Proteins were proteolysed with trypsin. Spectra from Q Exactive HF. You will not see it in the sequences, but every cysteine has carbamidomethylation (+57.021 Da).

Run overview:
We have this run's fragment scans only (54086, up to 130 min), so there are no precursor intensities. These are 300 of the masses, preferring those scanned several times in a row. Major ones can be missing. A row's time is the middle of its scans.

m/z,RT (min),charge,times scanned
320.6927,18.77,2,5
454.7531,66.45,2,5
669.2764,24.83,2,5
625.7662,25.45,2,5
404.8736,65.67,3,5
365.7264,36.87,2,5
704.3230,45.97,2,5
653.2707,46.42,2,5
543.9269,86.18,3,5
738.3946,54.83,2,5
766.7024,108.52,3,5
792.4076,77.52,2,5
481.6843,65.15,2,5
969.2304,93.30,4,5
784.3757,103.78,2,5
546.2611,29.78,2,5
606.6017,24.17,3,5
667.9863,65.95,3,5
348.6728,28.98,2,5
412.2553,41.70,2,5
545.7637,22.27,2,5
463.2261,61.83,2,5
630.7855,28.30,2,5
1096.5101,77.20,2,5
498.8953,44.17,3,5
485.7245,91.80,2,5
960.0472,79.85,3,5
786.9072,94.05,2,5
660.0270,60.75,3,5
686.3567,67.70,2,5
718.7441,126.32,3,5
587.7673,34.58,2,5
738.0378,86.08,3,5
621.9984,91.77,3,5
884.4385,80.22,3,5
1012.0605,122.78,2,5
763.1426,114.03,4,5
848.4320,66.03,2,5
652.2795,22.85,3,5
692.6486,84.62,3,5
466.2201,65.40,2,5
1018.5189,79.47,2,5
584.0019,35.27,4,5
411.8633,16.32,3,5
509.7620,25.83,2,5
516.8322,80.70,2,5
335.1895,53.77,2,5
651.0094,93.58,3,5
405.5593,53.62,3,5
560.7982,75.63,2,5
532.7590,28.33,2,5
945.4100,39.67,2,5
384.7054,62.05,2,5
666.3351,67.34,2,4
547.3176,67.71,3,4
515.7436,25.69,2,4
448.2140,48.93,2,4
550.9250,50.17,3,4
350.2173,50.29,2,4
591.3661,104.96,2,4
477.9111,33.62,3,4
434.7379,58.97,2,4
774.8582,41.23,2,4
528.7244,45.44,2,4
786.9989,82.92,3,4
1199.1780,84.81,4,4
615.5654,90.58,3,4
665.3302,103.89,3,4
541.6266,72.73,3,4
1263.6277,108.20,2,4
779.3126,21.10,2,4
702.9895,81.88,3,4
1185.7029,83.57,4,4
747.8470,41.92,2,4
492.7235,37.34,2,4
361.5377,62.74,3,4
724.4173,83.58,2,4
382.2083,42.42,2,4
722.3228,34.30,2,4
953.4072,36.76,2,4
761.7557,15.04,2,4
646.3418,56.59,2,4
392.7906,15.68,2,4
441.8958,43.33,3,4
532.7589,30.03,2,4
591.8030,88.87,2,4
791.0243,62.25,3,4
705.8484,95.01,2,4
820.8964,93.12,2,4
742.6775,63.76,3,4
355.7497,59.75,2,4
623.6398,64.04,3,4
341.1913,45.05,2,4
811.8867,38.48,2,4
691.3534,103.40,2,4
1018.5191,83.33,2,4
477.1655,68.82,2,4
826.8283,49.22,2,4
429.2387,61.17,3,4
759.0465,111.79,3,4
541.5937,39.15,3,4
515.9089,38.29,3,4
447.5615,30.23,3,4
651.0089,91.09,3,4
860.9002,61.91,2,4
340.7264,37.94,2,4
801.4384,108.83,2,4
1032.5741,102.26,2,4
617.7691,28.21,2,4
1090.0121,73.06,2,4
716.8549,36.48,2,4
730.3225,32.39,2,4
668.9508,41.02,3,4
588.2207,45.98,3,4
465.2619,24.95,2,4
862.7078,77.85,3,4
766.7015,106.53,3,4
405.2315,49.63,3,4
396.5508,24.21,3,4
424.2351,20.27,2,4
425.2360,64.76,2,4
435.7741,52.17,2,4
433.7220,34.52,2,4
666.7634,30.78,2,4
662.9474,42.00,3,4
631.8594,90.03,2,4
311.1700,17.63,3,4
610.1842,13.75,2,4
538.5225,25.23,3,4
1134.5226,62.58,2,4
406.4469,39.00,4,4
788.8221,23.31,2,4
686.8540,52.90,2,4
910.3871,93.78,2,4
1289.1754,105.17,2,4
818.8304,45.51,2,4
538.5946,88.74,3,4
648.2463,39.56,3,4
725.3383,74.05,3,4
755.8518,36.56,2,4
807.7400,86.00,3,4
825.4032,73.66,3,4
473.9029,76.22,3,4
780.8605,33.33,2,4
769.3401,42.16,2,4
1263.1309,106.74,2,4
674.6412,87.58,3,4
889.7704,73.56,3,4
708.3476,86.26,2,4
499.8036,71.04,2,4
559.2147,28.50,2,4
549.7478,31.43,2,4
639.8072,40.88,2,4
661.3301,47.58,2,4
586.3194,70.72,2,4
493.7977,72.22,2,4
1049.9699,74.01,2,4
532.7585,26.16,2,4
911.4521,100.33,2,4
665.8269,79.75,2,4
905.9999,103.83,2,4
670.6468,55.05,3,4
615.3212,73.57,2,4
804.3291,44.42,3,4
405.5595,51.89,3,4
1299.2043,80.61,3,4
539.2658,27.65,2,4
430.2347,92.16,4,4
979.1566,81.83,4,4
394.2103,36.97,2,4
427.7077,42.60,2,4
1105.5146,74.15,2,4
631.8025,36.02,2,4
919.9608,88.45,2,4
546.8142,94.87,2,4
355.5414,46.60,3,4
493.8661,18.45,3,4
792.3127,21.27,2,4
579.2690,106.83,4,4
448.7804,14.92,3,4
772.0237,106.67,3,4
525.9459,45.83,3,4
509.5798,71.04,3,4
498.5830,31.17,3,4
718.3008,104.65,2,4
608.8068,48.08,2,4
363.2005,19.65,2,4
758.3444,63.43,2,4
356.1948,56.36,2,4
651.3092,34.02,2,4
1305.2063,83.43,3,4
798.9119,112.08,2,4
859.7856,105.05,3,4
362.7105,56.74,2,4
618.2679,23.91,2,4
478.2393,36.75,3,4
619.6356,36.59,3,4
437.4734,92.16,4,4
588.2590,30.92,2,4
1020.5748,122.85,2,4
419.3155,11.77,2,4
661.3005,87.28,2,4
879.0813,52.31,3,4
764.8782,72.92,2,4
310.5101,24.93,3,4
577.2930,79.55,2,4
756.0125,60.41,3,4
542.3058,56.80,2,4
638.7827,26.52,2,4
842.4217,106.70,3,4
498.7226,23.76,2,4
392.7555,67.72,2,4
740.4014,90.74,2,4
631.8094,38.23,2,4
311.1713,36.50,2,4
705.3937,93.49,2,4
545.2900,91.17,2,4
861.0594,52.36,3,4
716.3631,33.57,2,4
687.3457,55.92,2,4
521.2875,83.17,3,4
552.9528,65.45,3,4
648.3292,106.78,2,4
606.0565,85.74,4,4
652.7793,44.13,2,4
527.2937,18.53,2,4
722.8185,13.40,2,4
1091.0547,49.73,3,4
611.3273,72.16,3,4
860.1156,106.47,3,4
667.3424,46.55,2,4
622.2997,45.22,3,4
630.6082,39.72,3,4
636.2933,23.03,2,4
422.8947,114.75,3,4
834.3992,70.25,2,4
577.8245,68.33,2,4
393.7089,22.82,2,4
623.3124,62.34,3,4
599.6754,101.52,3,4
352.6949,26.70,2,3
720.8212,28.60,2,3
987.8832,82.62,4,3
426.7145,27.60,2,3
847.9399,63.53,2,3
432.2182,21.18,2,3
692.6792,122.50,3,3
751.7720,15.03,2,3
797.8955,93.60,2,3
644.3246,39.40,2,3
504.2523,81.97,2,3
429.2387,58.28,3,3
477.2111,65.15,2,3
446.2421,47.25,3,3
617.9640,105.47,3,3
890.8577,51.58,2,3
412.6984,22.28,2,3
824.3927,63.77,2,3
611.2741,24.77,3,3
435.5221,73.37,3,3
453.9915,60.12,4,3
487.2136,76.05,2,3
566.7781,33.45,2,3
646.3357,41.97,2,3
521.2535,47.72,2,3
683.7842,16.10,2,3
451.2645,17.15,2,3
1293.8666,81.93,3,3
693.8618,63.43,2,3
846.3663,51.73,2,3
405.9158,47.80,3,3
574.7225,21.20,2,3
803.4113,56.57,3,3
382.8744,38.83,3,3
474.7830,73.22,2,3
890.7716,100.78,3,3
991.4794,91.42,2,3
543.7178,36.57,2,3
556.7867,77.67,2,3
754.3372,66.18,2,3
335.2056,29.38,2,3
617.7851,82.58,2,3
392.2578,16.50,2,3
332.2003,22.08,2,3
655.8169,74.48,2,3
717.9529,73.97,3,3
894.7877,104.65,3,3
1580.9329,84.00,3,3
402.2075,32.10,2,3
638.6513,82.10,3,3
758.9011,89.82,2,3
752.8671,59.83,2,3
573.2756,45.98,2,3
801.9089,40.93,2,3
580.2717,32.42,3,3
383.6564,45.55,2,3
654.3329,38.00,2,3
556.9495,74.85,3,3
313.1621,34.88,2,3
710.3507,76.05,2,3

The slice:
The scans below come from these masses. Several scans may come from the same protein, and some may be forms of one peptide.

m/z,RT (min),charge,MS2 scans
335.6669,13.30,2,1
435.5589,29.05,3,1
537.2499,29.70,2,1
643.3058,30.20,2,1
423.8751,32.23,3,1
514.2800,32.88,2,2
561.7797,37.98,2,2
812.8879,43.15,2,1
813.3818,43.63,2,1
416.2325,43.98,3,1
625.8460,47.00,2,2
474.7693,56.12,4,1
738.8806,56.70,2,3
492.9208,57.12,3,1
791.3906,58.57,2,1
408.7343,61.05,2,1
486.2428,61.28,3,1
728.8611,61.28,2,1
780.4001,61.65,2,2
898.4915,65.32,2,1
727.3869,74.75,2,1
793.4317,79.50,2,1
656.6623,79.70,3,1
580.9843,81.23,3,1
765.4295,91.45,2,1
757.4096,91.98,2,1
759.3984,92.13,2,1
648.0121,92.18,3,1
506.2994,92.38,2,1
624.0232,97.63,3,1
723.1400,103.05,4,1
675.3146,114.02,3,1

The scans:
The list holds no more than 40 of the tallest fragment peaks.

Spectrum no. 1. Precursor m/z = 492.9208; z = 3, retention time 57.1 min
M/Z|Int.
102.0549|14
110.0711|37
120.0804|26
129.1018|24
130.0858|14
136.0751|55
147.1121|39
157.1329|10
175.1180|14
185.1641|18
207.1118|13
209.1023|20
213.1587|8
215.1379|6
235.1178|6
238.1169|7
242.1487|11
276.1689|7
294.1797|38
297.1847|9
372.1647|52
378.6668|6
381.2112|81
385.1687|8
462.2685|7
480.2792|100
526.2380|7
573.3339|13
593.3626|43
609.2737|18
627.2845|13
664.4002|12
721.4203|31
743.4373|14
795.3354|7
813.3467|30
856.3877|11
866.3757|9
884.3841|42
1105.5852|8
Proposed sequence: YAHPGTEGAIVSFK (99%)
Fragment ions:
m/z 480.2792: y4
m/z 381.2112: y3
m/z 136.0751: immonium Y
m/z 372.1647: b3
m/z 593.3626: y5
m/z 884.3841: b9
m/z 147.1121: y1
m/z 294.1797: y2
m/z 110.0711: immonium H
m/z 721.4203: y7
m/z 813.3467: b8
m/z 120.0804: immonium F
m/z 129.1018: y1-H2O
m/z 209.1023: int AH
m/z 609.2737: b6-H2O
m/z 185.1641: int IV-CO
m/z 130.0858: y1-NH3
m/z 102.0549: immonium E
m/z 627.2845: b6
m/z 207.1118: a2
m/z 664.4002: y6
m/z 242.1487: int GAI
m/z 856.3877: a9
m/z 297.1847: y5²⁺
m/z 866.3757: b9-H2O
m/z 385.1687: int PGTE
m/z 1105.5852: y11
m/z 213.1587: int IV
m/z 276.1689: y2-H2O
m/z 462.2685: y4-H2O
m/z 795.3354: b8-H2O
m/z 526.2380: b5
m/z 235.1178: int HP
m/z 378.6668: b7²⁺

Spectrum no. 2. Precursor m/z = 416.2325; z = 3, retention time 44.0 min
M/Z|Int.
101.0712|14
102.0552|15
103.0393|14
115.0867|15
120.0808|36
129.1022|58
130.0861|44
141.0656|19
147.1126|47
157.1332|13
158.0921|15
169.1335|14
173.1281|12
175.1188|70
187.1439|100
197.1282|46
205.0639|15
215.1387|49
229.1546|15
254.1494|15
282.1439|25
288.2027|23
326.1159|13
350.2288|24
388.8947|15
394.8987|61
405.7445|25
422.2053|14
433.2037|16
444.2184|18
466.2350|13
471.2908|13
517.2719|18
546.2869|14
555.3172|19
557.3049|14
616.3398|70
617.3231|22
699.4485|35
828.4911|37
Proposed sequence: M(ox)GTIESLRPVK (99%)
Fragment ions:
m/z 394.8987: precursor-CH4SO³⁺
m/z 129.1022: y1-H2O
m/z 147.1126: y1
m/z 130.0861: y1-NH3
m/z 828.4911: y7
m/z 699.4485: y6
m/z 405.7445: y7-H2O²⁺
m/z 350.2288: y6²⁺
m/z 141.0656: b2-CH4SO
m/z 444.2184: b8-NH3²⁺
m/z 229.1546: y2-NH3
m/z 205.0639: b2
m/z 102.0552: immonium E
m/z 471.2908: y8²⁺

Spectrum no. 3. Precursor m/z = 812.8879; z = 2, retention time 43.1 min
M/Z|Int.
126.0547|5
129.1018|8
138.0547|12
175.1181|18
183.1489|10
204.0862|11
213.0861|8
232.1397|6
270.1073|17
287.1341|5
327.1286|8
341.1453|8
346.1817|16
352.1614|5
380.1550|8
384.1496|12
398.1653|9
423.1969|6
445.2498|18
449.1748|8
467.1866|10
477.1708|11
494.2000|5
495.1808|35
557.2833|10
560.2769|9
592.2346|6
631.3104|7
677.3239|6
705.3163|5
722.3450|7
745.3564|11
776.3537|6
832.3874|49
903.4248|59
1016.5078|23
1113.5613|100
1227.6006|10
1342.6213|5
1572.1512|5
Proposed sequence: GAGPDNPIASNADVNGR (99%)
Fragment ions:
m/z 1113.5613: y11
m/z 903.4248: y9
m/z 832.3874: y8
m/z 495.1808: b6-NH3
m/z 1016.5078: y10
m/z 445.2498: y4
m/z 175.1181: y1
m/z 270.1073: int GPD
m/z 346.1817: y3
m/z 384.1496: int GPDN
m/z 745.3564: y7
m/z 557.2833: y11²⁺
m/z 1227.6006: y12
m/z 398.1653: b5
m/z 560.2769: y5
m/z 380.1550: b5-H2O
m/z 341.1453: int AGPD
m/z 213.0861: int PD
m/z 327.1286: int PDN
m/z 722.3450: b8
m/z 631.3104: y6
m/z 232.1397: y2
m/z 776.3537: b9-NH3
m/z 592.2346: b7-NH3
m/z 494.2000: b6-H2O
m/z 1342.6213: y13
m/z 705.3163: b8-NH3

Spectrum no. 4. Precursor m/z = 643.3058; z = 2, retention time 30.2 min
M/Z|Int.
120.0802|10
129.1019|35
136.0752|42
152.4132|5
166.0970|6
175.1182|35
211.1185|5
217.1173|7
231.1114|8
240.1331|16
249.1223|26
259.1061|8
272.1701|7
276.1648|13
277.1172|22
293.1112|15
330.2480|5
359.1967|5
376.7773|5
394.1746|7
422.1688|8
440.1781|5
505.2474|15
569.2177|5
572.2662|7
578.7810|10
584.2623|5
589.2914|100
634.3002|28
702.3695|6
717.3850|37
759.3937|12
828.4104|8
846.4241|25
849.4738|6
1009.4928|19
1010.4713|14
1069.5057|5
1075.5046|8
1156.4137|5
Proposed sequence: EFYEKP(ox)TAER (70%) / something unlisted (30%)
Fragment ions:
m/z 589.2914: y5
m/z 136.0752: immonium Y
m/z 717.3850: y6
m/z 175.1182: y1
m/z 634.3002: precursor-H2O²⁺
m/z 249.1223: a2
m/z 846.4241: y7
m/z 277.1172: b2
m/z 1009.4928: y8
m/z 505.2474: y8²⁺
m/z 293.1112: int YE
m/z 578.7810: y9²⁺
m/z 120.0802: immonium F
m/z 422.1688: b3-H2O
m/z 828.4104: y7-H2O
m/z 259.1061: b2-H2O
m/z 572.2662: y5-NH3
m/z 440.1781: b3
m/z 359.1967: y6²⁺
m/z 569.2177: b4

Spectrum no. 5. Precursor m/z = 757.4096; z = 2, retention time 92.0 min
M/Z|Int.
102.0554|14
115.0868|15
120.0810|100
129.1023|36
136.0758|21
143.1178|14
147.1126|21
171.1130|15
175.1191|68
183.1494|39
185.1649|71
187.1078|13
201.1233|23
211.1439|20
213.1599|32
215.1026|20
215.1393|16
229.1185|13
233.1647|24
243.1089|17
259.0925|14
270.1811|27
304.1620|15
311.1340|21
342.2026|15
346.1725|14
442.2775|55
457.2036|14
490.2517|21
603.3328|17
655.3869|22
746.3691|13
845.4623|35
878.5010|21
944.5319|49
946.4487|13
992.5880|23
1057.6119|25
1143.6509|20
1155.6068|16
Proposed sequence: VDNQLVEIIDVEK (99%)
Fragment ions:
m/z 944.5319: y8
m/z 129.1023: y1-H2O
m/z 845.4623: y7
m/z 1057.6119: y9
m/z 147.1126: y1
m/z 490.2517: y4
m/z 311.1340: b3-H2O
m/z 215.1026: b2
m/z 603.3328: y5
m/z 342.2026: int LVE
m/z 457.2036: b4
m/z 102.0554: immonium E
m/z 187.1078: a2

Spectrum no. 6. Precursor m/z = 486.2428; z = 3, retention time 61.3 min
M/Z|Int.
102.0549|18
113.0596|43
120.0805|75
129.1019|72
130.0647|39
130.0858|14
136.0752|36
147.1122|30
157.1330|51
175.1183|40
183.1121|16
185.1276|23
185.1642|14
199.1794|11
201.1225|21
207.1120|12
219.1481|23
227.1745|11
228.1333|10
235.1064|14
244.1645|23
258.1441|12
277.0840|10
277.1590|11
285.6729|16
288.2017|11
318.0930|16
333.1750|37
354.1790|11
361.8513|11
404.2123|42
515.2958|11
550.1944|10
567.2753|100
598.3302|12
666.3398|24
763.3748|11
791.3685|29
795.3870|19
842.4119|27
Proposed sequence: KISWM(ox)EVYAGEK (99%)
Fragment ions:
m/z 567.2753: y5
m/z 129.1019: y1-H2O
m/z 404.2123: y4
m/z 333.1750: y3
m/z 136.0752: immonium Y
m/z 147.1122: y1
m/z 791.3685: b6
m/z 666.3398: y6
m/z 795.3870: y7
m/z 102.0549: immonium E
m/z 130.0858: y1-NH3
m/z 598.3302: b5-CH4SO
m/z 258.1441: y2-H2O
m/z 763.3748: a6
m/z 515.2958: b4
m/z 550.1944: int SWM(ox)E

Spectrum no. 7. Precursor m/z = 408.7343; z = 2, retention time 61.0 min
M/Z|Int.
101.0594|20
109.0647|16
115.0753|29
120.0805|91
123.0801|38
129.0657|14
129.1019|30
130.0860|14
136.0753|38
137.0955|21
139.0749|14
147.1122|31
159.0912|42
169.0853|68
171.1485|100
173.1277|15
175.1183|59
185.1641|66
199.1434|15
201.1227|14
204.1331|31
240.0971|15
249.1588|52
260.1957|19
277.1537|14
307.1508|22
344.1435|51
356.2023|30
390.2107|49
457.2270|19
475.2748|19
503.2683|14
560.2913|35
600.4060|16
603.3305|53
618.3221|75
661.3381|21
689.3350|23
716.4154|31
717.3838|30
Proposed sequence: VVDIWGK (80%) / something unlisted (20%)
Fragment ions:
m/z 171.1485: a2
m/z 618.3221: y5
m/z 390.2107: y3
m/z 159.0912: immonium W
m/z 147.1122: y1
m/z 204.1331: y2
m/z 129.1019: y1-H2O
m/z 717.3838: y6
m/z 199.1434: b2
m/z 130.0860: y1-NH3

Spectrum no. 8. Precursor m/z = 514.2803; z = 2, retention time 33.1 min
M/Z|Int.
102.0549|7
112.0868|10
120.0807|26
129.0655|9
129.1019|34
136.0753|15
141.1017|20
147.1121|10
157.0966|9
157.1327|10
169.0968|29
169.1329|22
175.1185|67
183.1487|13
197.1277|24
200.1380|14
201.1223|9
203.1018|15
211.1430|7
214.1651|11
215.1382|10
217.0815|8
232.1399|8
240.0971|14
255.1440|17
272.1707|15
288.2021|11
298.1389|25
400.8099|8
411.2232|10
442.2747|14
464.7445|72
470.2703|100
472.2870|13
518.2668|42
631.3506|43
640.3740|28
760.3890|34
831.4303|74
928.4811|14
Proposed sequence: VPAELGQSAR (99%)
Fragment ions:
m/z 831.4303: y8
m/z 464.7445: y9²⁺
m/z 175.1185: y1
m/z 631.3506: y6
m/z 518.2668: y5
m/z 760.3890: y7
m/z 169.0968: int PA
m/z 298.1389: int PAE
m/z 197.1277: b2
m/z 169.1329: a2
m/z 141.1017: int PA-CO
m/z 928.4811: y9
m/z 411.2232: int PAEL
m/z 112.0868: immonium R-NH3
m/z 102.0549: immonium E

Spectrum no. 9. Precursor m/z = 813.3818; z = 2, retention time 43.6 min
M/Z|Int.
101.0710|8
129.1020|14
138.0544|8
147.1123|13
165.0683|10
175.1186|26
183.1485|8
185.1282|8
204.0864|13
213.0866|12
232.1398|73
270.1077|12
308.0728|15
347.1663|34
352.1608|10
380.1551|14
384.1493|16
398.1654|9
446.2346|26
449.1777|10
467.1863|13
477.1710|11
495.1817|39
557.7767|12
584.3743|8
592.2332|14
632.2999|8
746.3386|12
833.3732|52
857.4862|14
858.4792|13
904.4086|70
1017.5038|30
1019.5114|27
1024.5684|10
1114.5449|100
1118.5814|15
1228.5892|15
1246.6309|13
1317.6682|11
Compared with scan 3, the neutral mass is about 0.99 Da heavier. The peaks in common include that scan's b5, y1 and y2. Shifted by that mass: that scan's y3 to 347.1663, y4 to 446.2346, y6 to 632.2999, y7 to 746.3386, y8 to 833.3732.
Proposed sequence: GAGPDNPIASNADVN(deam)GR (99%)
Fragment ions:
m/z 1114.5449: y11
m/z 232.1398: y2
m/z 904.4086: y9
m/z 833.3732: y8
m/z 495.1817: b6-NH3
m/z 347.1663: y3
m/z 446.2346: y4
m/z 175.1186: y1
m/z 384.1493: int GPDN
m/z 1228.5892: y12
m/z 380.1551: b5-H2O
m/z 592.2332: b7-NH3
m/z 746.3386: y7
m/z 557.7767: y11²⁺
m/z 213.0866: int PD
m/z 270.1077: int GPD
m/z 398.1654: b5
m/z 101.0710: a2
m/z 632.2999: y6
m/z 185.1282: int IA

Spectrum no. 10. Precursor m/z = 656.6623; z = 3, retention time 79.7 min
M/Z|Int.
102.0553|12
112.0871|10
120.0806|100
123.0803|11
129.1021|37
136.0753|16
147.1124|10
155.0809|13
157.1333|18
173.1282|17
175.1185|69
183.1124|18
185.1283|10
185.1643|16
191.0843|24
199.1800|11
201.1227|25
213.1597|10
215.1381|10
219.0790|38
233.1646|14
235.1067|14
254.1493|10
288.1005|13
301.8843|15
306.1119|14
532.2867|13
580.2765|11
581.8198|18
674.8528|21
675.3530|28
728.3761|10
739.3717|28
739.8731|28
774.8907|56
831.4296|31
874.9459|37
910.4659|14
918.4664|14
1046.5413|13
Proposed sequence: M(ox)ASLAEGEVPVFYRPER via the M+1 peak (99%)
Fragment ions:
m/z 120.0806: immonium F
m/z 175.1185: y1
m/z 774.8907: y13²⁺
m/z 219.0790: b2
m/z 874.9459: y15²⁺
m/z 831.4296: y14²⁺
m/z 739.8731: y12²⁺+i
m/z 675.3530: y11²⁺+i
m/z 739.3717: y12²⁺
m/z 201.1227: int SL
m/z 191.0843: a2
m/z 674.8528: y11²⁺
m/z 581.8198: y9²⁺
m/z 157.1333: int LA-CO
m/z 183.1124: int SL-H2O
m/z 173.1282: int SL-CO
m/z 136.0753: immonium Y
m/z 910.4659: y16²⁺
m/z 306.1119: b3
m/z 155.0809: b2-CH4SO
m/z 532.2867: y8²⁺
m/z 288.1005: b3-H2O
m/z 1046.5413: y8-NH3
m/z 102.0553: immonium E
m/z 112.0871: immonium R-NH3
m/z 185.1283: int LA

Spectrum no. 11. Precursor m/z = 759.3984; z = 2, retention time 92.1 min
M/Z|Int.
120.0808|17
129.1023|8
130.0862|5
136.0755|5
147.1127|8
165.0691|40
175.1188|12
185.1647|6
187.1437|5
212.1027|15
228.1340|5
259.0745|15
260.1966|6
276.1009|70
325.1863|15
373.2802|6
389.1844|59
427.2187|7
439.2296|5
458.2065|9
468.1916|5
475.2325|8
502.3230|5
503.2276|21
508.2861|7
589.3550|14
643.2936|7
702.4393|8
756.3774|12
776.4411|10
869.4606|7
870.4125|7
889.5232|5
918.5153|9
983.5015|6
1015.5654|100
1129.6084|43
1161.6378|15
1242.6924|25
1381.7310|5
Proposed sequence: M(ox)QLNP(ox)AEISELIK (45%) / something unlisted (55%)
Fragment ions:
m/z 1015.5654: y9
m/z 276.1009: b2
m/z 389.1844: b3
m/z 1129.6084: y10
m/z 1242.6924: y11
m/z 503.2276: b4
m/z 259.0745: b2-NH3
m/z 212.1027: b2-CH4SO
m/z 325.1863: b3-CH4SO
m/z 589.3550: y5
m/z 147.1127: y1
m/z 702.4393: y6
m/z 129.1023: y1-H2O
m/z 475.2325: a4
m/z 643.2936: int P(ox)AEISE
m/z 508.2861: y9²⁺
m/z 427.2187: int P(ox)AEI
m/z 260.1966: y2
m/z 373.2802: y3
m/z 228.1340: int LN
m/z 439.2296: b4-CH4SO
m/z 502.3230: y4
m/z 130.0862: y1-NH3

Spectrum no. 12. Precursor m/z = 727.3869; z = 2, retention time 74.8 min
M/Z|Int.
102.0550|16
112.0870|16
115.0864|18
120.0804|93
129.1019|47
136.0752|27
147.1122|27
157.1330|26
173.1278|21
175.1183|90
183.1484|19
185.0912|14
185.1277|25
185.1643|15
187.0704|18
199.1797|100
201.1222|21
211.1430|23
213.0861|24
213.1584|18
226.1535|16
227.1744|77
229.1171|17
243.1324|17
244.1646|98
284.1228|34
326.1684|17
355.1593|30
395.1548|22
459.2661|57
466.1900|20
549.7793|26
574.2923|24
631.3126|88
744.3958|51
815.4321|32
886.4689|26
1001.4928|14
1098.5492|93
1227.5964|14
Proposed sequence: LLEPDAALGN(deam)GGLGR (99%)
Fragment ions:
m/z 199.1797: a2
m/z 1098.5492: y12
m/z 175.1183: y1
m/z 631.3126: y7
m/z 227.1744: b2
m/z 459.2661: y5
m/z 744.3958: y8
m/z 284.1228: int PDA
m/z 815.4321: y9
m/z 355.1593: int PDAA
m/z 549.7793: y12²⁺
m/z 886.4689: y10
m/z 157.1330: int AL-CO
m/z 185.1277: int AL
m/z 574.2923: y6
m/z 213.0861: int PD
m/z 187.0704: int DA
m/z 243.1324: int LE
m/z 112.0870: immonium R-NH3
m/z 102.0550: immonium E
m/z 185.0912: int PD-CO
m/z 1227.5964: y13
m/z 1001.4928: y11

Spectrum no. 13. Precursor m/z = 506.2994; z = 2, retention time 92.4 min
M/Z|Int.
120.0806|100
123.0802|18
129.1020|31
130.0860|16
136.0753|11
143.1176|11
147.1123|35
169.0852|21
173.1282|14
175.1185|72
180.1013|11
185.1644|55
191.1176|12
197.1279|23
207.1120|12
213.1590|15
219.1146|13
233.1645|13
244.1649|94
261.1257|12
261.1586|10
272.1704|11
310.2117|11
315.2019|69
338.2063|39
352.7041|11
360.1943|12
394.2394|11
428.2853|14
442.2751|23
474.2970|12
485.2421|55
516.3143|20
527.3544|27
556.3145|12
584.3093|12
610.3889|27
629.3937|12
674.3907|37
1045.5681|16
Proposed sequence: (pyro)-QLIM(ox)VIAPK (99%)
Fragment ions:
m/z 244.1649: y2
m/z 315.2019: y3
m/z 485.2421: b4
m/z 185.1644: int VI-CO
m/z 338.2063: b3
m/z 674.3907: y6
m/z 147.1123: y1
m/z 129.1020: y1-H2O
m/z 527.3544: y5
m/z 610.3889: y6-CH4SO
m/z 197.1279: a2
m/z 130.0860: y1-NH3
m/z 213.1590: int VI
m/z 428.2853: y4
m/z 261.1257: int IM(ox)
m/z 584.3093: b5
m/z 474.2970: precursor-CH4SO²⁺
m/z 556.3145: a5
m/z 207.1120: b2-H2O
m/z 360.1943: int IM(ox)V
m/z 310.2117: a3
m/z 394.2394: y7²⁺

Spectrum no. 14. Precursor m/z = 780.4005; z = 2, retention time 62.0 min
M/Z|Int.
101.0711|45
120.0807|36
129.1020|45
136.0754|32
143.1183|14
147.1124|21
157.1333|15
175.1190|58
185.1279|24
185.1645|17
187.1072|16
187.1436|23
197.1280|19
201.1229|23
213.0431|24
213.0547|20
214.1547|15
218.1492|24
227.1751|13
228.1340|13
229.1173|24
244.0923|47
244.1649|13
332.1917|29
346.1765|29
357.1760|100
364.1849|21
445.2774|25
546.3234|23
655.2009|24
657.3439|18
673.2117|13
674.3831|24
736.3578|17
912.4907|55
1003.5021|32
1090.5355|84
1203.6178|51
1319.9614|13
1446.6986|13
Proposed sequence: IDQLSS(fo)DVQTLNAK (85%) / something unlisted (15%)
Fragment ions:
m/z 357.1760: b3
m/z 1090.5355: y10
m/z 1203.6178: y11
m/z 244.0923: int DQ
m/z 101.0711: immonium Q
m/z 129.1020: y1-H2O
m/z 1003.5021: y9
m/z 332.1917: y3
m/z 445.2774: y4
m/z 674.3831: y6
m/z 218.1492: y2
m/z 229.1173: b2
m/z 201.1229: a2
m/z 546.3234: y5
m/z 147.1124: y1
m/z 228.1340: int VQ
m/z 1446.6986: y13

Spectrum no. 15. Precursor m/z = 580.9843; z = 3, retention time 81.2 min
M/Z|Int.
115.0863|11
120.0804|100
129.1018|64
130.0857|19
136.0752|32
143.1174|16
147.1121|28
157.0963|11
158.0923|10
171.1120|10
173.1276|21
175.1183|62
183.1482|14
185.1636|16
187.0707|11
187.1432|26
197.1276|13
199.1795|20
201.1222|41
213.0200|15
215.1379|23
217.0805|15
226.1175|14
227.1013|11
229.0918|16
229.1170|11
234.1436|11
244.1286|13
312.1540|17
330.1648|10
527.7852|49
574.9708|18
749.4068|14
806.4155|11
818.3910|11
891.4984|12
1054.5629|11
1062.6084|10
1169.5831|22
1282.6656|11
Proposed sequence: KDTLIDYGFRLPSSK via the M+1 peak (99%)
Fragment ions:
m/z 120.0804: immonium F
m/z 129.1018: y1-H2O
m/z 527.7852: y9²⁺
m/z 201.1222: int ID-CO
m/z 136.0752: immonium Y
m/z 147.1121: y1
m/z 187.1432: int TL-CO
m/z 215.1379: int TL
m/z 1169.5831: y10
m/z 130.0857: y1-NH3
m/z 574.9708: precursor-NH3³⁺
m/z 312.1540: int DTL-H2O
m/z 217.0805: int DT
m/z 226.1175: b2-H2O
m/z 244.1286: b2
m/z 197.1276: int TL-H2O
m/z 891.4984: y8
m/z 234.1436: y2
m/z 1054.5629: y9
m/z 227.1013: b2-NH3
m/z 1282.6656: y11
m/z 806.4155: y14²⁺
m/z 229.1170: int ID
m/z 330.1648: int DTL

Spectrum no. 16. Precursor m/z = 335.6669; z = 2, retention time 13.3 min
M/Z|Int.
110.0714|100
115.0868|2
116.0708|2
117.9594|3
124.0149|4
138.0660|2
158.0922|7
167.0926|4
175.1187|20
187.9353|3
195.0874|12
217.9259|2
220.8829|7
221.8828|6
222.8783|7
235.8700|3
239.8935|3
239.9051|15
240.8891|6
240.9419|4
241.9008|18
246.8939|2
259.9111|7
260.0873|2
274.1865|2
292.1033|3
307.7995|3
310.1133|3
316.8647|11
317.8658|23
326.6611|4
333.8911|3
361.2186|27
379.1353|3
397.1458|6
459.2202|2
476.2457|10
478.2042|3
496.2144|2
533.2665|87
Proposed sequence: HGQSGGK (60%) / something unlisted (40%)
Fragment ions:
m/z 110.0714: immonium H
m/z 533.2665: y6
m/z 195.0874: b2
m/z 476.2457: y5
m/z 167.0926: a2
m/z 326.6611: precursor-H2O²⁺
m/z 459.2202: y5-NH3

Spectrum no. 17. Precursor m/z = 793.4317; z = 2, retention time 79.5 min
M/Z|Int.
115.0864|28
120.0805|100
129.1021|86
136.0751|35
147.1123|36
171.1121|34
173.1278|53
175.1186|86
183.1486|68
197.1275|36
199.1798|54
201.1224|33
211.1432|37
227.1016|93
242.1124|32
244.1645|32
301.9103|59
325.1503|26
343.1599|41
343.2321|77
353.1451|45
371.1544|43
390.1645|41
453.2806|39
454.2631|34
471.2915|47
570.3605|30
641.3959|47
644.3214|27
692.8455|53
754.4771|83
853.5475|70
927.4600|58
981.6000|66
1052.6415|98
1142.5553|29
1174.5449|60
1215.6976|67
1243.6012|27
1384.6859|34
Proposed sequence: SGPEYAQVLAVQPVK (99%)
Fragment ions:
m/z 1052.6415: y10
m/z 227.1016: int PE
m/z 129.1021: y1-H2O
m/z 754.4771: y7
m/z 343.2321: y3
m/z 853.5475: y8
m/z 1215.6976: y11
m/z 981.6000: y9
m/z 927.4600: b9-H2O
m/z 641.3959: y6
m/z 471.2915: y4
m/z 353.1451: b4-H2O
m/z 371.1544: b4
m/z 343.1599: a4
m/z 390.1645: int PEY
m/z 453.2806: y4-H2O
m/z 147.1123: y1
m/z 197.1275: int PV
m/z 136.0751: immonium Y
m/z 454.2631: y4-NH3
m/z 171.1121: int AV
m/z 242.1124: b3
m/z 570.3605: y5

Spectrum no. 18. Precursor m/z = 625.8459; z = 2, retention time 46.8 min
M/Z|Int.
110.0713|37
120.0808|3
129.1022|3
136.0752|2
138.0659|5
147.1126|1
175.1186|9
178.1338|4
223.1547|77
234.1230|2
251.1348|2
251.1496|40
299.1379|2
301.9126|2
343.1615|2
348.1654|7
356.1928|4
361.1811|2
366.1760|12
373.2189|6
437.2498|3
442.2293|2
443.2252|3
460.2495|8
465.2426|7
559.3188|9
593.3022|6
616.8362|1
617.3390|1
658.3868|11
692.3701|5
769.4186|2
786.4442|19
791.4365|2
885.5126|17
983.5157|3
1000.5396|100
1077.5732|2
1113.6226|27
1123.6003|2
Proposed sequence: HIDVQVVSPTR (99%)
Fragment ions:
m/z 1000.5396: y9
m/z 223.1547: a2
m/z 251.1496: b2
m/z 110.0713: immonium H
m/z 1113.6226: y10
m/z 786.4442: y7
m/z 885.5126: y8
m/z 366.1760: b3
m/z 658.3868: y6
m/z 175.1186: y1
m/z 559.3188: y5
m/z 460.2495: y4
m/z 348.1654: b3-H2O
m/z 465.2426: b4
m/z 593.3022: b5
m/z 373.2189: y3
m/z 692.3701: b6
m/z 356.1928: y3-NH3
m/z 443.2252: y4-NH3
m/z 983.5157: y9-NH3
m/z 437.2498: a4
m/z 769.4186: y7-NH3
m/z 791.4365: b7
m/z 442.2293: int DVQV
m/z 343.1615: int DVQ
m/z 617.3390: precursor-H2O²⁺+i
m/z 616.8362: precursor-H2O²⁺

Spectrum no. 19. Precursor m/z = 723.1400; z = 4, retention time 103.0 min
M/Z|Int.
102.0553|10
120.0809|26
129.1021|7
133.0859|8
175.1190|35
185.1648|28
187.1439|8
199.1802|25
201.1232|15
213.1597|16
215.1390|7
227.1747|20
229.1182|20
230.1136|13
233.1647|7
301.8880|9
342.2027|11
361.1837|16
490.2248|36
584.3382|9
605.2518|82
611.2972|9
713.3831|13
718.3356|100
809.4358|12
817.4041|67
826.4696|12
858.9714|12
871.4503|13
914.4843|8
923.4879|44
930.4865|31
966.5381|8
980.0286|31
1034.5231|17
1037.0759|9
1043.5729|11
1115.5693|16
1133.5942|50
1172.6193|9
Proposed sequence: LLDLEHQNAVKLDQVEILVLDEADR via the M+1 peak (99%)
Fragment ions:
m/z 718.3356: y6
m/z 605.2518: y5
m/z 817.4041: y7
m/z 1133.5942: b10
m/z 923.4879: b16²⁺
m/z 490.2248: y4
m/z 175.1190: y1
m/z 930.4865: y8
m/z 980.0286: b17²⁺
m/z 185.1648: int LV-CO
m/z 199.1802: a2
m/z 229.1182: int LD
m/z 227.1747: b2
m/z 1034.5231: b9
m/z 361.1837: y3
m/z 213.1597: int LV
m/z 201.1232: int LD-CO
m/z 809.4358: b14²⁺
m/z 858.9714: b15²⁺
m/z 342.2027: b3
m/z 1043.5729: y9
m/z 102.0553: immonium E
m/z 1172.6193: y10
m/z 914.4843: b16-H2O²⁺

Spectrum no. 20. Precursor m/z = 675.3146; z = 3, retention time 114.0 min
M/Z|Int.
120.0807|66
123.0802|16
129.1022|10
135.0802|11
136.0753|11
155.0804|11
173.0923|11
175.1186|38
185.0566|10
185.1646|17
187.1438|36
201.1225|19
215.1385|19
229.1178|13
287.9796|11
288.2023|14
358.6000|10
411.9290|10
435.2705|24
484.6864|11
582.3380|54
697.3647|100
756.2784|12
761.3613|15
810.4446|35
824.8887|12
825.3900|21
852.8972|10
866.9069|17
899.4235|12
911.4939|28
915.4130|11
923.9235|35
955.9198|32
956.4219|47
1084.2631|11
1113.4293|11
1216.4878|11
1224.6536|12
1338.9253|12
Proposed sequence: IDM(ox)QETIDETLDFFLR, carrying a sodium ion in place of a proton (+21.982 Da) at an undetermined site (90%)
Fragment ions:
m/z 697.3647: y5
m/z 120.0807: immonium F
m/z 582.3380: y4
m/z 956.4219: y15²⁺+i
m/z 175.1186: y1
m/z 187.1438: int TI-CO
m/z 923.9235: y15-CH4SO²⁺
m/z 810.4446: y6
m/z 955.9198: y15²⁺
m/z 911.4939: y7
m/z 435.2705: y3
m/z 825.3900: y13²⁺+i
m/z 215.1385: int TI
m/z 201.1225: a2
m/z 288.2023: y2
m/z 229.1178: b2
m/z 756.2784: b6
m/z 824.8887: y13²⁺
m/z 1113.4293: b9

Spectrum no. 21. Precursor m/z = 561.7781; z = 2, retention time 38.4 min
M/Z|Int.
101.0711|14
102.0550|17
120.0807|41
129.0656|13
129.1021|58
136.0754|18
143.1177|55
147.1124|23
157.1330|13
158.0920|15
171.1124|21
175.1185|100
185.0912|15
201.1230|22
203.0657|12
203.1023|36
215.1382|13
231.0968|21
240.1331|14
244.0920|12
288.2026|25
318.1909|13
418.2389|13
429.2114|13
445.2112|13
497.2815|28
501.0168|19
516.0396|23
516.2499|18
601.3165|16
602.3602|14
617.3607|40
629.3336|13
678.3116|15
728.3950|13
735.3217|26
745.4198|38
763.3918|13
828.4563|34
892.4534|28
Proposed sequence: TEM(ox)QSELLR (80%) / something unlisted (20%)
Fragment ions:
m/z 175.1185: y1
m/z 617.3607: y5
m/z 745.4198: y6
m/z 203.1023: a2
m/z 828.4563: y7-CH4SO
m/z 892.4534: y7
m/z 288.2026: y2
m/z 231.0968: b2
m/z 102.0550: immonium E
m/z 158.0920: y1-NH3
m/z 101.0711: immonium Q
m/z 728.3950: y6-NH3

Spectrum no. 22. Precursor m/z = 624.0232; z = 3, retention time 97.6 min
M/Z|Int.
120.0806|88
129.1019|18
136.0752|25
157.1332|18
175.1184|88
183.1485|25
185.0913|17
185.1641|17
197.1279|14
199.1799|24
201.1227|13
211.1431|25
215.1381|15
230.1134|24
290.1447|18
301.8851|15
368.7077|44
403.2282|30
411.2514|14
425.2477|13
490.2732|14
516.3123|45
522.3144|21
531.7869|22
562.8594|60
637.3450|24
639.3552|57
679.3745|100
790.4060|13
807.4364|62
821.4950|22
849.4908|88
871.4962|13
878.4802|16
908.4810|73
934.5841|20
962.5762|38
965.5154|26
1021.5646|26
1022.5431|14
Proposed sequence: GATGRPVPLLTQYLLDR (99%)
Fragment ions:
m/z 679.3745: y5
m/z 175.1184: y1
m/z 849.4908: b9
m/z 908.4810: y7
m/z 807.4364: y6
m/z 639.3552: b7
m/z 516.3123: y4
m/z 368.7077: b8²⁺
m/z 962.5762: b10
m/z 403.2282: y3
m/z 1021.5646: y8
m/z 183.1485: int PL-CO
m/z 211.1431: int PL
m/z 136.0752: immonium Y
m/z 230.1134: b3
m/z 821.4950: a9
m/z 934.5841: a10
m/z 290.1447: y2
m/z 215.1381: int LT
m/z 197.1279: int PV
m/z 871.4962: y15²⁺
m/z 425.2477: b9²⁺
m/z 790.4060: y6-NH3

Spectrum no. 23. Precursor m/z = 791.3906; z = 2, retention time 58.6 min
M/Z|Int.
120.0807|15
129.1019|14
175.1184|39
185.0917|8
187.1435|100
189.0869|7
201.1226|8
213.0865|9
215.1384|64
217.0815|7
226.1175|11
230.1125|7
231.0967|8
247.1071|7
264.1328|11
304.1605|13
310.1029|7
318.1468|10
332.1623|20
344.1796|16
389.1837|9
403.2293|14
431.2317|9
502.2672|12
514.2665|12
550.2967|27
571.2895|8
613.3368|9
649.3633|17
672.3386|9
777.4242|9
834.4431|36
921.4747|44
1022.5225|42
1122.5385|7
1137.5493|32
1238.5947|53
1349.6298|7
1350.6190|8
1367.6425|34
Proposed sequence: no confident match

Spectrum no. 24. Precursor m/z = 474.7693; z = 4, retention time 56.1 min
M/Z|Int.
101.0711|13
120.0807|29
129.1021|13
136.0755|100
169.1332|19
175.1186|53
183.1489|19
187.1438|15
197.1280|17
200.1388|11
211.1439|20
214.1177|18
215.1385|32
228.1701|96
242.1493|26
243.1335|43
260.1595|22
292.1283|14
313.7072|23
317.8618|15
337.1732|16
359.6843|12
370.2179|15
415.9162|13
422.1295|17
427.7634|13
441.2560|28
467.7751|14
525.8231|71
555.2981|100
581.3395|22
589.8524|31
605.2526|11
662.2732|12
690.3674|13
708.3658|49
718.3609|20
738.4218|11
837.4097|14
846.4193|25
Proposed sequence: RVGGANYQVPVEVRPVR (99%)
Fragment ions:
m/z 136.0755: immonium Y
m/z 555.2981: b6
m/z 525.8231: y9²⁺
m/z 175.1186: y1
m/z 589.8524: y10²⁺
m/z 120.0807: b2-NH3²⁺
m/z 441.2560: b5
m/z 846.4193: b8
m/z 313.7072: y5²⁺
m/z 581.3395: y10-NH3²⁺
m/z 718.3609: b7
m/z 169.1332: int VP-CO
m/z 214.1177: int VGG
m/z 197.1280: int VP
m/z 317.8618: y8³⁺
m/z 370.2179: b4
m/z 292.1283: int YQ
m/z 467.7751: y8-NH3²⁺
m/z 101.0711: immonium Q
m/z 690.3674: a7
m/z 427.7634: y7²⁺
m/z 359.6843: b7²⁺
m/z 738.4218: y6-NH3

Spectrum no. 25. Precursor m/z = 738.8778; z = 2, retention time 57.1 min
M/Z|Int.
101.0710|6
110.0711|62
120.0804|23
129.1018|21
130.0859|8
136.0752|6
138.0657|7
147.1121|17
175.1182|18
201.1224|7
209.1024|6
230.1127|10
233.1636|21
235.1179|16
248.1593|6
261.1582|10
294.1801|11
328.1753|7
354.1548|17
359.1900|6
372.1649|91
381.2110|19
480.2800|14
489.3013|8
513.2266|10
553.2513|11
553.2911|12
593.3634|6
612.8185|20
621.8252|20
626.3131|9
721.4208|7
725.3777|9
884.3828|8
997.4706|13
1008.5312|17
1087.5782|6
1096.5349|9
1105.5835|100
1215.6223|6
Same neutral mass as scan 1, in a different charge state and at about the same time. The peaks in common include that scan's b9, y1, y2, y3, y4, y5, y7 and y11.
Proposed sequence: YAHPGTEGAIVSFK (99%)
Fragment ions:
m/z 1105.5835: y11
m/z 372.1649: b3
m/z 110.0711: immonium H
m/z 120.0804: immonium F
m/z 129.1018: y1-H2O
m/z 621.8252: y12²⁺
m/z 612.8185: y12-H2O²⁺
m/z 381.2110: y3
m/z 354.1548: b3-H2O
m/z 147.1121: y1
m/z 1008.5312: y10
m/z 235.1179: int HP
m/z 480.2800: y4
m/z 997.4706: b10
m/z 553.2911: y11²⁺
m/z 294.1801: y2
m/z 513.2266: int PGTEGA
m/z 1096.5349: b11
m/z 884.3828: b9
m/z 130.0859: y1-NH3
m/z 721.4208: y7
m/z 209.1024: int AH
m/z 1087.5782: y11-H2O
m/z 136.0752: immonium Y
m/z 593.3634: y5

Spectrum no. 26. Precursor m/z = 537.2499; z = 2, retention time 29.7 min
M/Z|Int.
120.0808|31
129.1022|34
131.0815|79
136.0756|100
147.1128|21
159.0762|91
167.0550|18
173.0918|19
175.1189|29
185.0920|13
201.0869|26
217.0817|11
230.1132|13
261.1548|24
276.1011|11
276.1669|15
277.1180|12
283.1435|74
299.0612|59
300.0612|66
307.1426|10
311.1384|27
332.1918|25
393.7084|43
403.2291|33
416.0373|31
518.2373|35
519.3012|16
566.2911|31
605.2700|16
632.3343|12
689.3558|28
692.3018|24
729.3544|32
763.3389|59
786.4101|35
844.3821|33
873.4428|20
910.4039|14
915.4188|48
Proposed sequence: SAADYYAAGGK (99%)
Fragment ions:
m/z 136.0756: immonium Y
m/z 159.0762: b2
m/z 131.0815: a2
m/z 915.4188: y9
m/z 129.1022: y1-H2O
m/z 844.3821: y8
m/z 403.2291: y5
m/z 729.3544: y7
m/z 566.2911: y6
m/z 332.1918: y4
m/z 261.1548: y3
m/z 147.1128: y1
m/z 230.1132: b3

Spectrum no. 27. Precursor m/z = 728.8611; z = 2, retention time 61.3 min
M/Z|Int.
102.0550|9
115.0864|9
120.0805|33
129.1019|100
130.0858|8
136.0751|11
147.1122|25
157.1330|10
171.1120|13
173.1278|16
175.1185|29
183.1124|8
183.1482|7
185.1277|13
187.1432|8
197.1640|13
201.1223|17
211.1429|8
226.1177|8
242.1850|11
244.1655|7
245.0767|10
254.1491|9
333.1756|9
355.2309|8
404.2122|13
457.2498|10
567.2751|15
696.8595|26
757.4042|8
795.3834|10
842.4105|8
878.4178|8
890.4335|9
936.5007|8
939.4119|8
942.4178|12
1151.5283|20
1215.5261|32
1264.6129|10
Same neutral mass as scan 6, at another charge and at about the same time. Recurring here: scan 6's y1, y3, y4, y5 and y7.
Proposed sequence: KISWM(ox)EVYAGEK (99%)
Fragment ions:
m/z 129.1019: y1-H2O
m/z 1215.5261: y10
m/z 696.8595: precursor-CH4SO²⁺
m/z 147.1122: y1
m/z 1151.5283: y10-CH4SO
m/z 567.2751: y5
m/z 404.2122: y4
m/z 942.4178: y8
m/z 242.1850: b2
m/z 136.0751: immonium Y
m/z 795.3834: y7
m/z 1264.6129: y11-CH4SO
m/z 890.4335: b7
m/z 102.0550: immonium E
m/z 333.1756: y3
m/z 130.0858: y1-NH3
m/z 878.4178: y8-CH4SO

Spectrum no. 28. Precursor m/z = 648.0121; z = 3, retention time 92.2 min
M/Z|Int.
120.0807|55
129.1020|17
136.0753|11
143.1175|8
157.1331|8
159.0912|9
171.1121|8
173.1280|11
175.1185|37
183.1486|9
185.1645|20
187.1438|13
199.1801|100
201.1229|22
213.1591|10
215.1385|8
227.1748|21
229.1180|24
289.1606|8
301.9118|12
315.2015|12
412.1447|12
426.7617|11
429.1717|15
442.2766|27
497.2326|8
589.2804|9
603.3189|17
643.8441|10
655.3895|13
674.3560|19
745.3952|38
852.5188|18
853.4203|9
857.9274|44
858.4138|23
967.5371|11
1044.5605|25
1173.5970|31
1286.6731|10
Proposed sequence: LIGADNAIEWIAAGKENR via the M+1 peak (99%)
Fragment ions:
m/z 199.1801: a2
m/z 857.9274: y16²⁺
m/z 745.3952: y7
m/z 175.1185: y1
m/z 1173.5970: y10
m/z 1044.5605: y9
m/z 227.1748: b2
m/z 674.3560: y6
m/z 603.3189: y5
m/z 1286.6731: y11
m/z 643.8441: y11²⁺
m/z 159.0912: immonium W
m/z 171.1121: int IG
m/z 143.1175: int IG-CO
m/z 289.1606: y2

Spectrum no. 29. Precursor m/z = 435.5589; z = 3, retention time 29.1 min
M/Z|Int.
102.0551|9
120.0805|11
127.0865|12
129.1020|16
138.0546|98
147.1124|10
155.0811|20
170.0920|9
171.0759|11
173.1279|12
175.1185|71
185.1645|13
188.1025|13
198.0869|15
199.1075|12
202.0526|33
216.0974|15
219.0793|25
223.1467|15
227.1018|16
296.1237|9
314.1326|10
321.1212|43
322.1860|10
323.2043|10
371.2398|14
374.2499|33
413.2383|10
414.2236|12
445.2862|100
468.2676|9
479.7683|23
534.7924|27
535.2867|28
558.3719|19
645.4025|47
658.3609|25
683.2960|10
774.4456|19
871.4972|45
Proposed sequence: AM(ox)QSPESIAAKR (99%)
Fragment ions:
m/z 445.2862: y4
m/z 175.1185: y1
m/z 645.4025: y6
m/z 871.4972: y8
m/z 374.2499: y3
m/z 535.2867: y10-NH3²⁺
m/z 534.7924: y10-H2O²⁺
m/z 219.0793: b2
m/z 479.7683: y9²⁺
m/z 155.0811: b2-CH4SO
m/z 558.3719: y5
m/z 774.4456: y7
m/z 227.1018: int PE
m/z 198.0869: int QS-H2O
m/z 223.1467: y4²⁺
m/z 216.0974: int QS
m/z 188.1025: int QS-CO
m/z 199.1075: int PE-CO
m/z 414.2236: precursor-CH4SO³⁺
m/z 683.2960: b7-CH4SO
m/z 323.2043: y6²⁺
m/z 314.1326: int SPE
m/z 296.1237: int SPE-H2O
m/z 102.0551: immonium E

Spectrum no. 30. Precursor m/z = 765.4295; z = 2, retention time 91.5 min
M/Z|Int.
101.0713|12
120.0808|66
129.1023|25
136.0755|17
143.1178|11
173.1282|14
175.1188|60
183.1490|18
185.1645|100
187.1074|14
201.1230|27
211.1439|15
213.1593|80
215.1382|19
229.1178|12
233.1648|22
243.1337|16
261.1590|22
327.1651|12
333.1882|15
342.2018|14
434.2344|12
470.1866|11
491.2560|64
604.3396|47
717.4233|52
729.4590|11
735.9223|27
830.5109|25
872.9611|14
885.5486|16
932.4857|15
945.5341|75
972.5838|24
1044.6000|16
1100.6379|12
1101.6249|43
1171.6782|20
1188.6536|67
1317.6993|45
Proposed sequence: VLESGVDILIGTTGR (99%)
Fragment ions:
m/z 185.1645: a2
m/z 213.1593: b2
m/z 945.5341: y9
m/z 1188.6536: y12
m/z 491.2560: y5
m/z 175.1188: y1
m/z 717.4233: y7
m/z 604.3396: y6
m/z 1317.6993: y13
m/z 1101.6249: y11
m/z 201.1230: int DI-CO
m/z 830.5109: y8
m/z 215.1382: int LE-CO
m/z 1044.6000: y10
m/z 243.1337: int LE
m/z 333.1882: y3
m/z 342.2018: b3
m/z 434.2344: y4
m/z 229.1178: int DI
Probable co-eluting peptide: FLVAQSGVLITQVR [z=2] - b2 261.1590, y6 729.4590, y8 885.5486, y9 972.5838, y10 1100.6379, y11 1171.6782

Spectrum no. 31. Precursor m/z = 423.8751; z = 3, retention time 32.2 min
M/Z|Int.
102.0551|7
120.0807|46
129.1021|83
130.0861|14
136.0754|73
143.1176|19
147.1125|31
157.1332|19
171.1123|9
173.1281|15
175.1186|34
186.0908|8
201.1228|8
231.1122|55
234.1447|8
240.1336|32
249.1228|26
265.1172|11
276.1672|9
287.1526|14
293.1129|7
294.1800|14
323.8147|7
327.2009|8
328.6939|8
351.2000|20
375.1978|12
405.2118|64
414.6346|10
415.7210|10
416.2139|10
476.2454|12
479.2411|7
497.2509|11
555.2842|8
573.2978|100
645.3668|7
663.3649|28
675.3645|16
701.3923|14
Proposed sequence: EFYEKPTAER (99%)
Fragment ions:
m/z 573.2978: y5
m/z 136.0754: immonium Y
m/z 120.0807: immonium F
m/z 175.1186: y1
m/z 249.1228: a2
m/z 351.2000: y6²⁺
m/z 701.3923: y6
m/z 287.1526: y5²⁺
m/z 375.1978: y3
m/z 476.2454: y4
m/z 497.2509: y8²⁺
m/z 265.1172: int YE-CO
m/z 415.7210: y7²⁺
m/z 327.2009: int KPT
m/z 555.2842: y5-H2O
m/z 102.0551: a1
m/z 293.1129: int YE

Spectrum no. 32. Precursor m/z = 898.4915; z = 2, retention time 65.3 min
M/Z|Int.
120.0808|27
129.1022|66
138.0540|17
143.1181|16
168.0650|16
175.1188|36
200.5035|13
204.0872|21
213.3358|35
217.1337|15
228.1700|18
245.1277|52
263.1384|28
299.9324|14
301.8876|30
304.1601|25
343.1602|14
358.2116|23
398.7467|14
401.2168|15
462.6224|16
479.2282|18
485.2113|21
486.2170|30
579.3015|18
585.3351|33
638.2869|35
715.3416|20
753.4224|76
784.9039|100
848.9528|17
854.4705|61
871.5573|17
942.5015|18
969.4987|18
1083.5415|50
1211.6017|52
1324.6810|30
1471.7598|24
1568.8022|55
Proposed sequence: VKPFLQNDTPAPAIER (99%)
Fragment ions:
m/z 784.9039: y14²⁺
m/z 753.4224: y7
m/z 854.4705: y8
m/z 1568.8022: y14
m/z 1211.6017: y11
m/z 245.1277: int PF
m/z 1083.5415: y10
m/z 175.1188: y1
m/z 585.3351: y5
m/z 1324.6810: y12
m/z 120.0808: immonium F
m/z 304.1601: y2
m/z 1471.7598: y13
m/z 358.2116: int PFL
m/z 715.3416: int PFLQND
m/z 942.5015: b8
m/z 969.4987: y9
m/z 228.1700: b2
m/z 848.9528: y15²⁺
m/z 217.1337: int PF-CO

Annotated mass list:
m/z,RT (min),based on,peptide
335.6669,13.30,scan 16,HGQSGGK (uncertain)
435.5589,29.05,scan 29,AM(ox)QSPESIAAKR
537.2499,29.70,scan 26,SAADYYAAGGK
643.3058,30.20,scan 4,EFYEKP(ox)TAER (uncertain)
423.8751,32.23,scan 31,EFYEKPTAER
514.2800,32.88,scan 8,VPAELGQSAR
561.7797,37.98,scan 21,TEM(ox)QSELLR (uncertain)
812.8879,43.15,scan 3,GAGPDNPIASNADVNGR
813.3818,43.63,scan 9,GAGPDNPIASNADVN(deam)GR
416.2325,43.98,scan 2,M(ox)GTIESLRPVK
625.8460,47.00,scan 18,HIDVQVVSPTR
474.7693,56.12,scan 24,RVGGANYQVPVEVRPVR
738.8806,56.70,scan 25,YAHPGTEGAIVSFK
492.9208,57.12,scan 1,YAHPGTEGAIVSFK
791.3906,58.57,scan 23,not assigned
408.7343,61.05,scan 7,VVDIWGK (uncertain)
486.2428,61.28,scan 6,KISWM(ox)EVYAGEK
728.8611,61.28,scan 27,KISWM(ox)EVYAGEK
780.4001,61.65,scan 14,IDQLSS(fo)DVQTLNAK
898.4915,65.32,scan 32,VKPFLQNDTPAPAIER
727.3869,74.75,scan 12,LLEPDAALGN(deam)GGLGR
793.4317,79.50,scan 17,SGPEYAQVLAVQPVK
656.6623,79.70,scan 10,M(ox)ASLAEGEVPVFYRPER via the M+1 peak
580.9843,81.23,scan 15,KDTLIDYGFRLPSSK via the M+1 peak
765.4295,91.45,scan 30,VLESGVDILIGTTGR
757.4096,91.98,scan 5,VDNQLVEIIDVEK
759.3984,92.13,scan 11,M(ox)QLNP(ox)AEISELIK (only a guess)
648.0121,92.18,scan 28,LIGADNAIEWIAAGKENR via the M+1 peak
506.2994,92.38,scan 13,(pyro)-QLIM(ox)VIAPK
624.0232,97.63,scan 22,GATGRPVPLLTQYLLDR
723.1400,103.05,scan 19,LLDLEHQNAVKLDQVEILVLDEADR via the M+1 peak
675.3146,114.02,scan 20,"IDM(ox)QETIDETLDFFLR, carrying a sodium ion in place of a proton (+21.982 Da) at an undetermined site"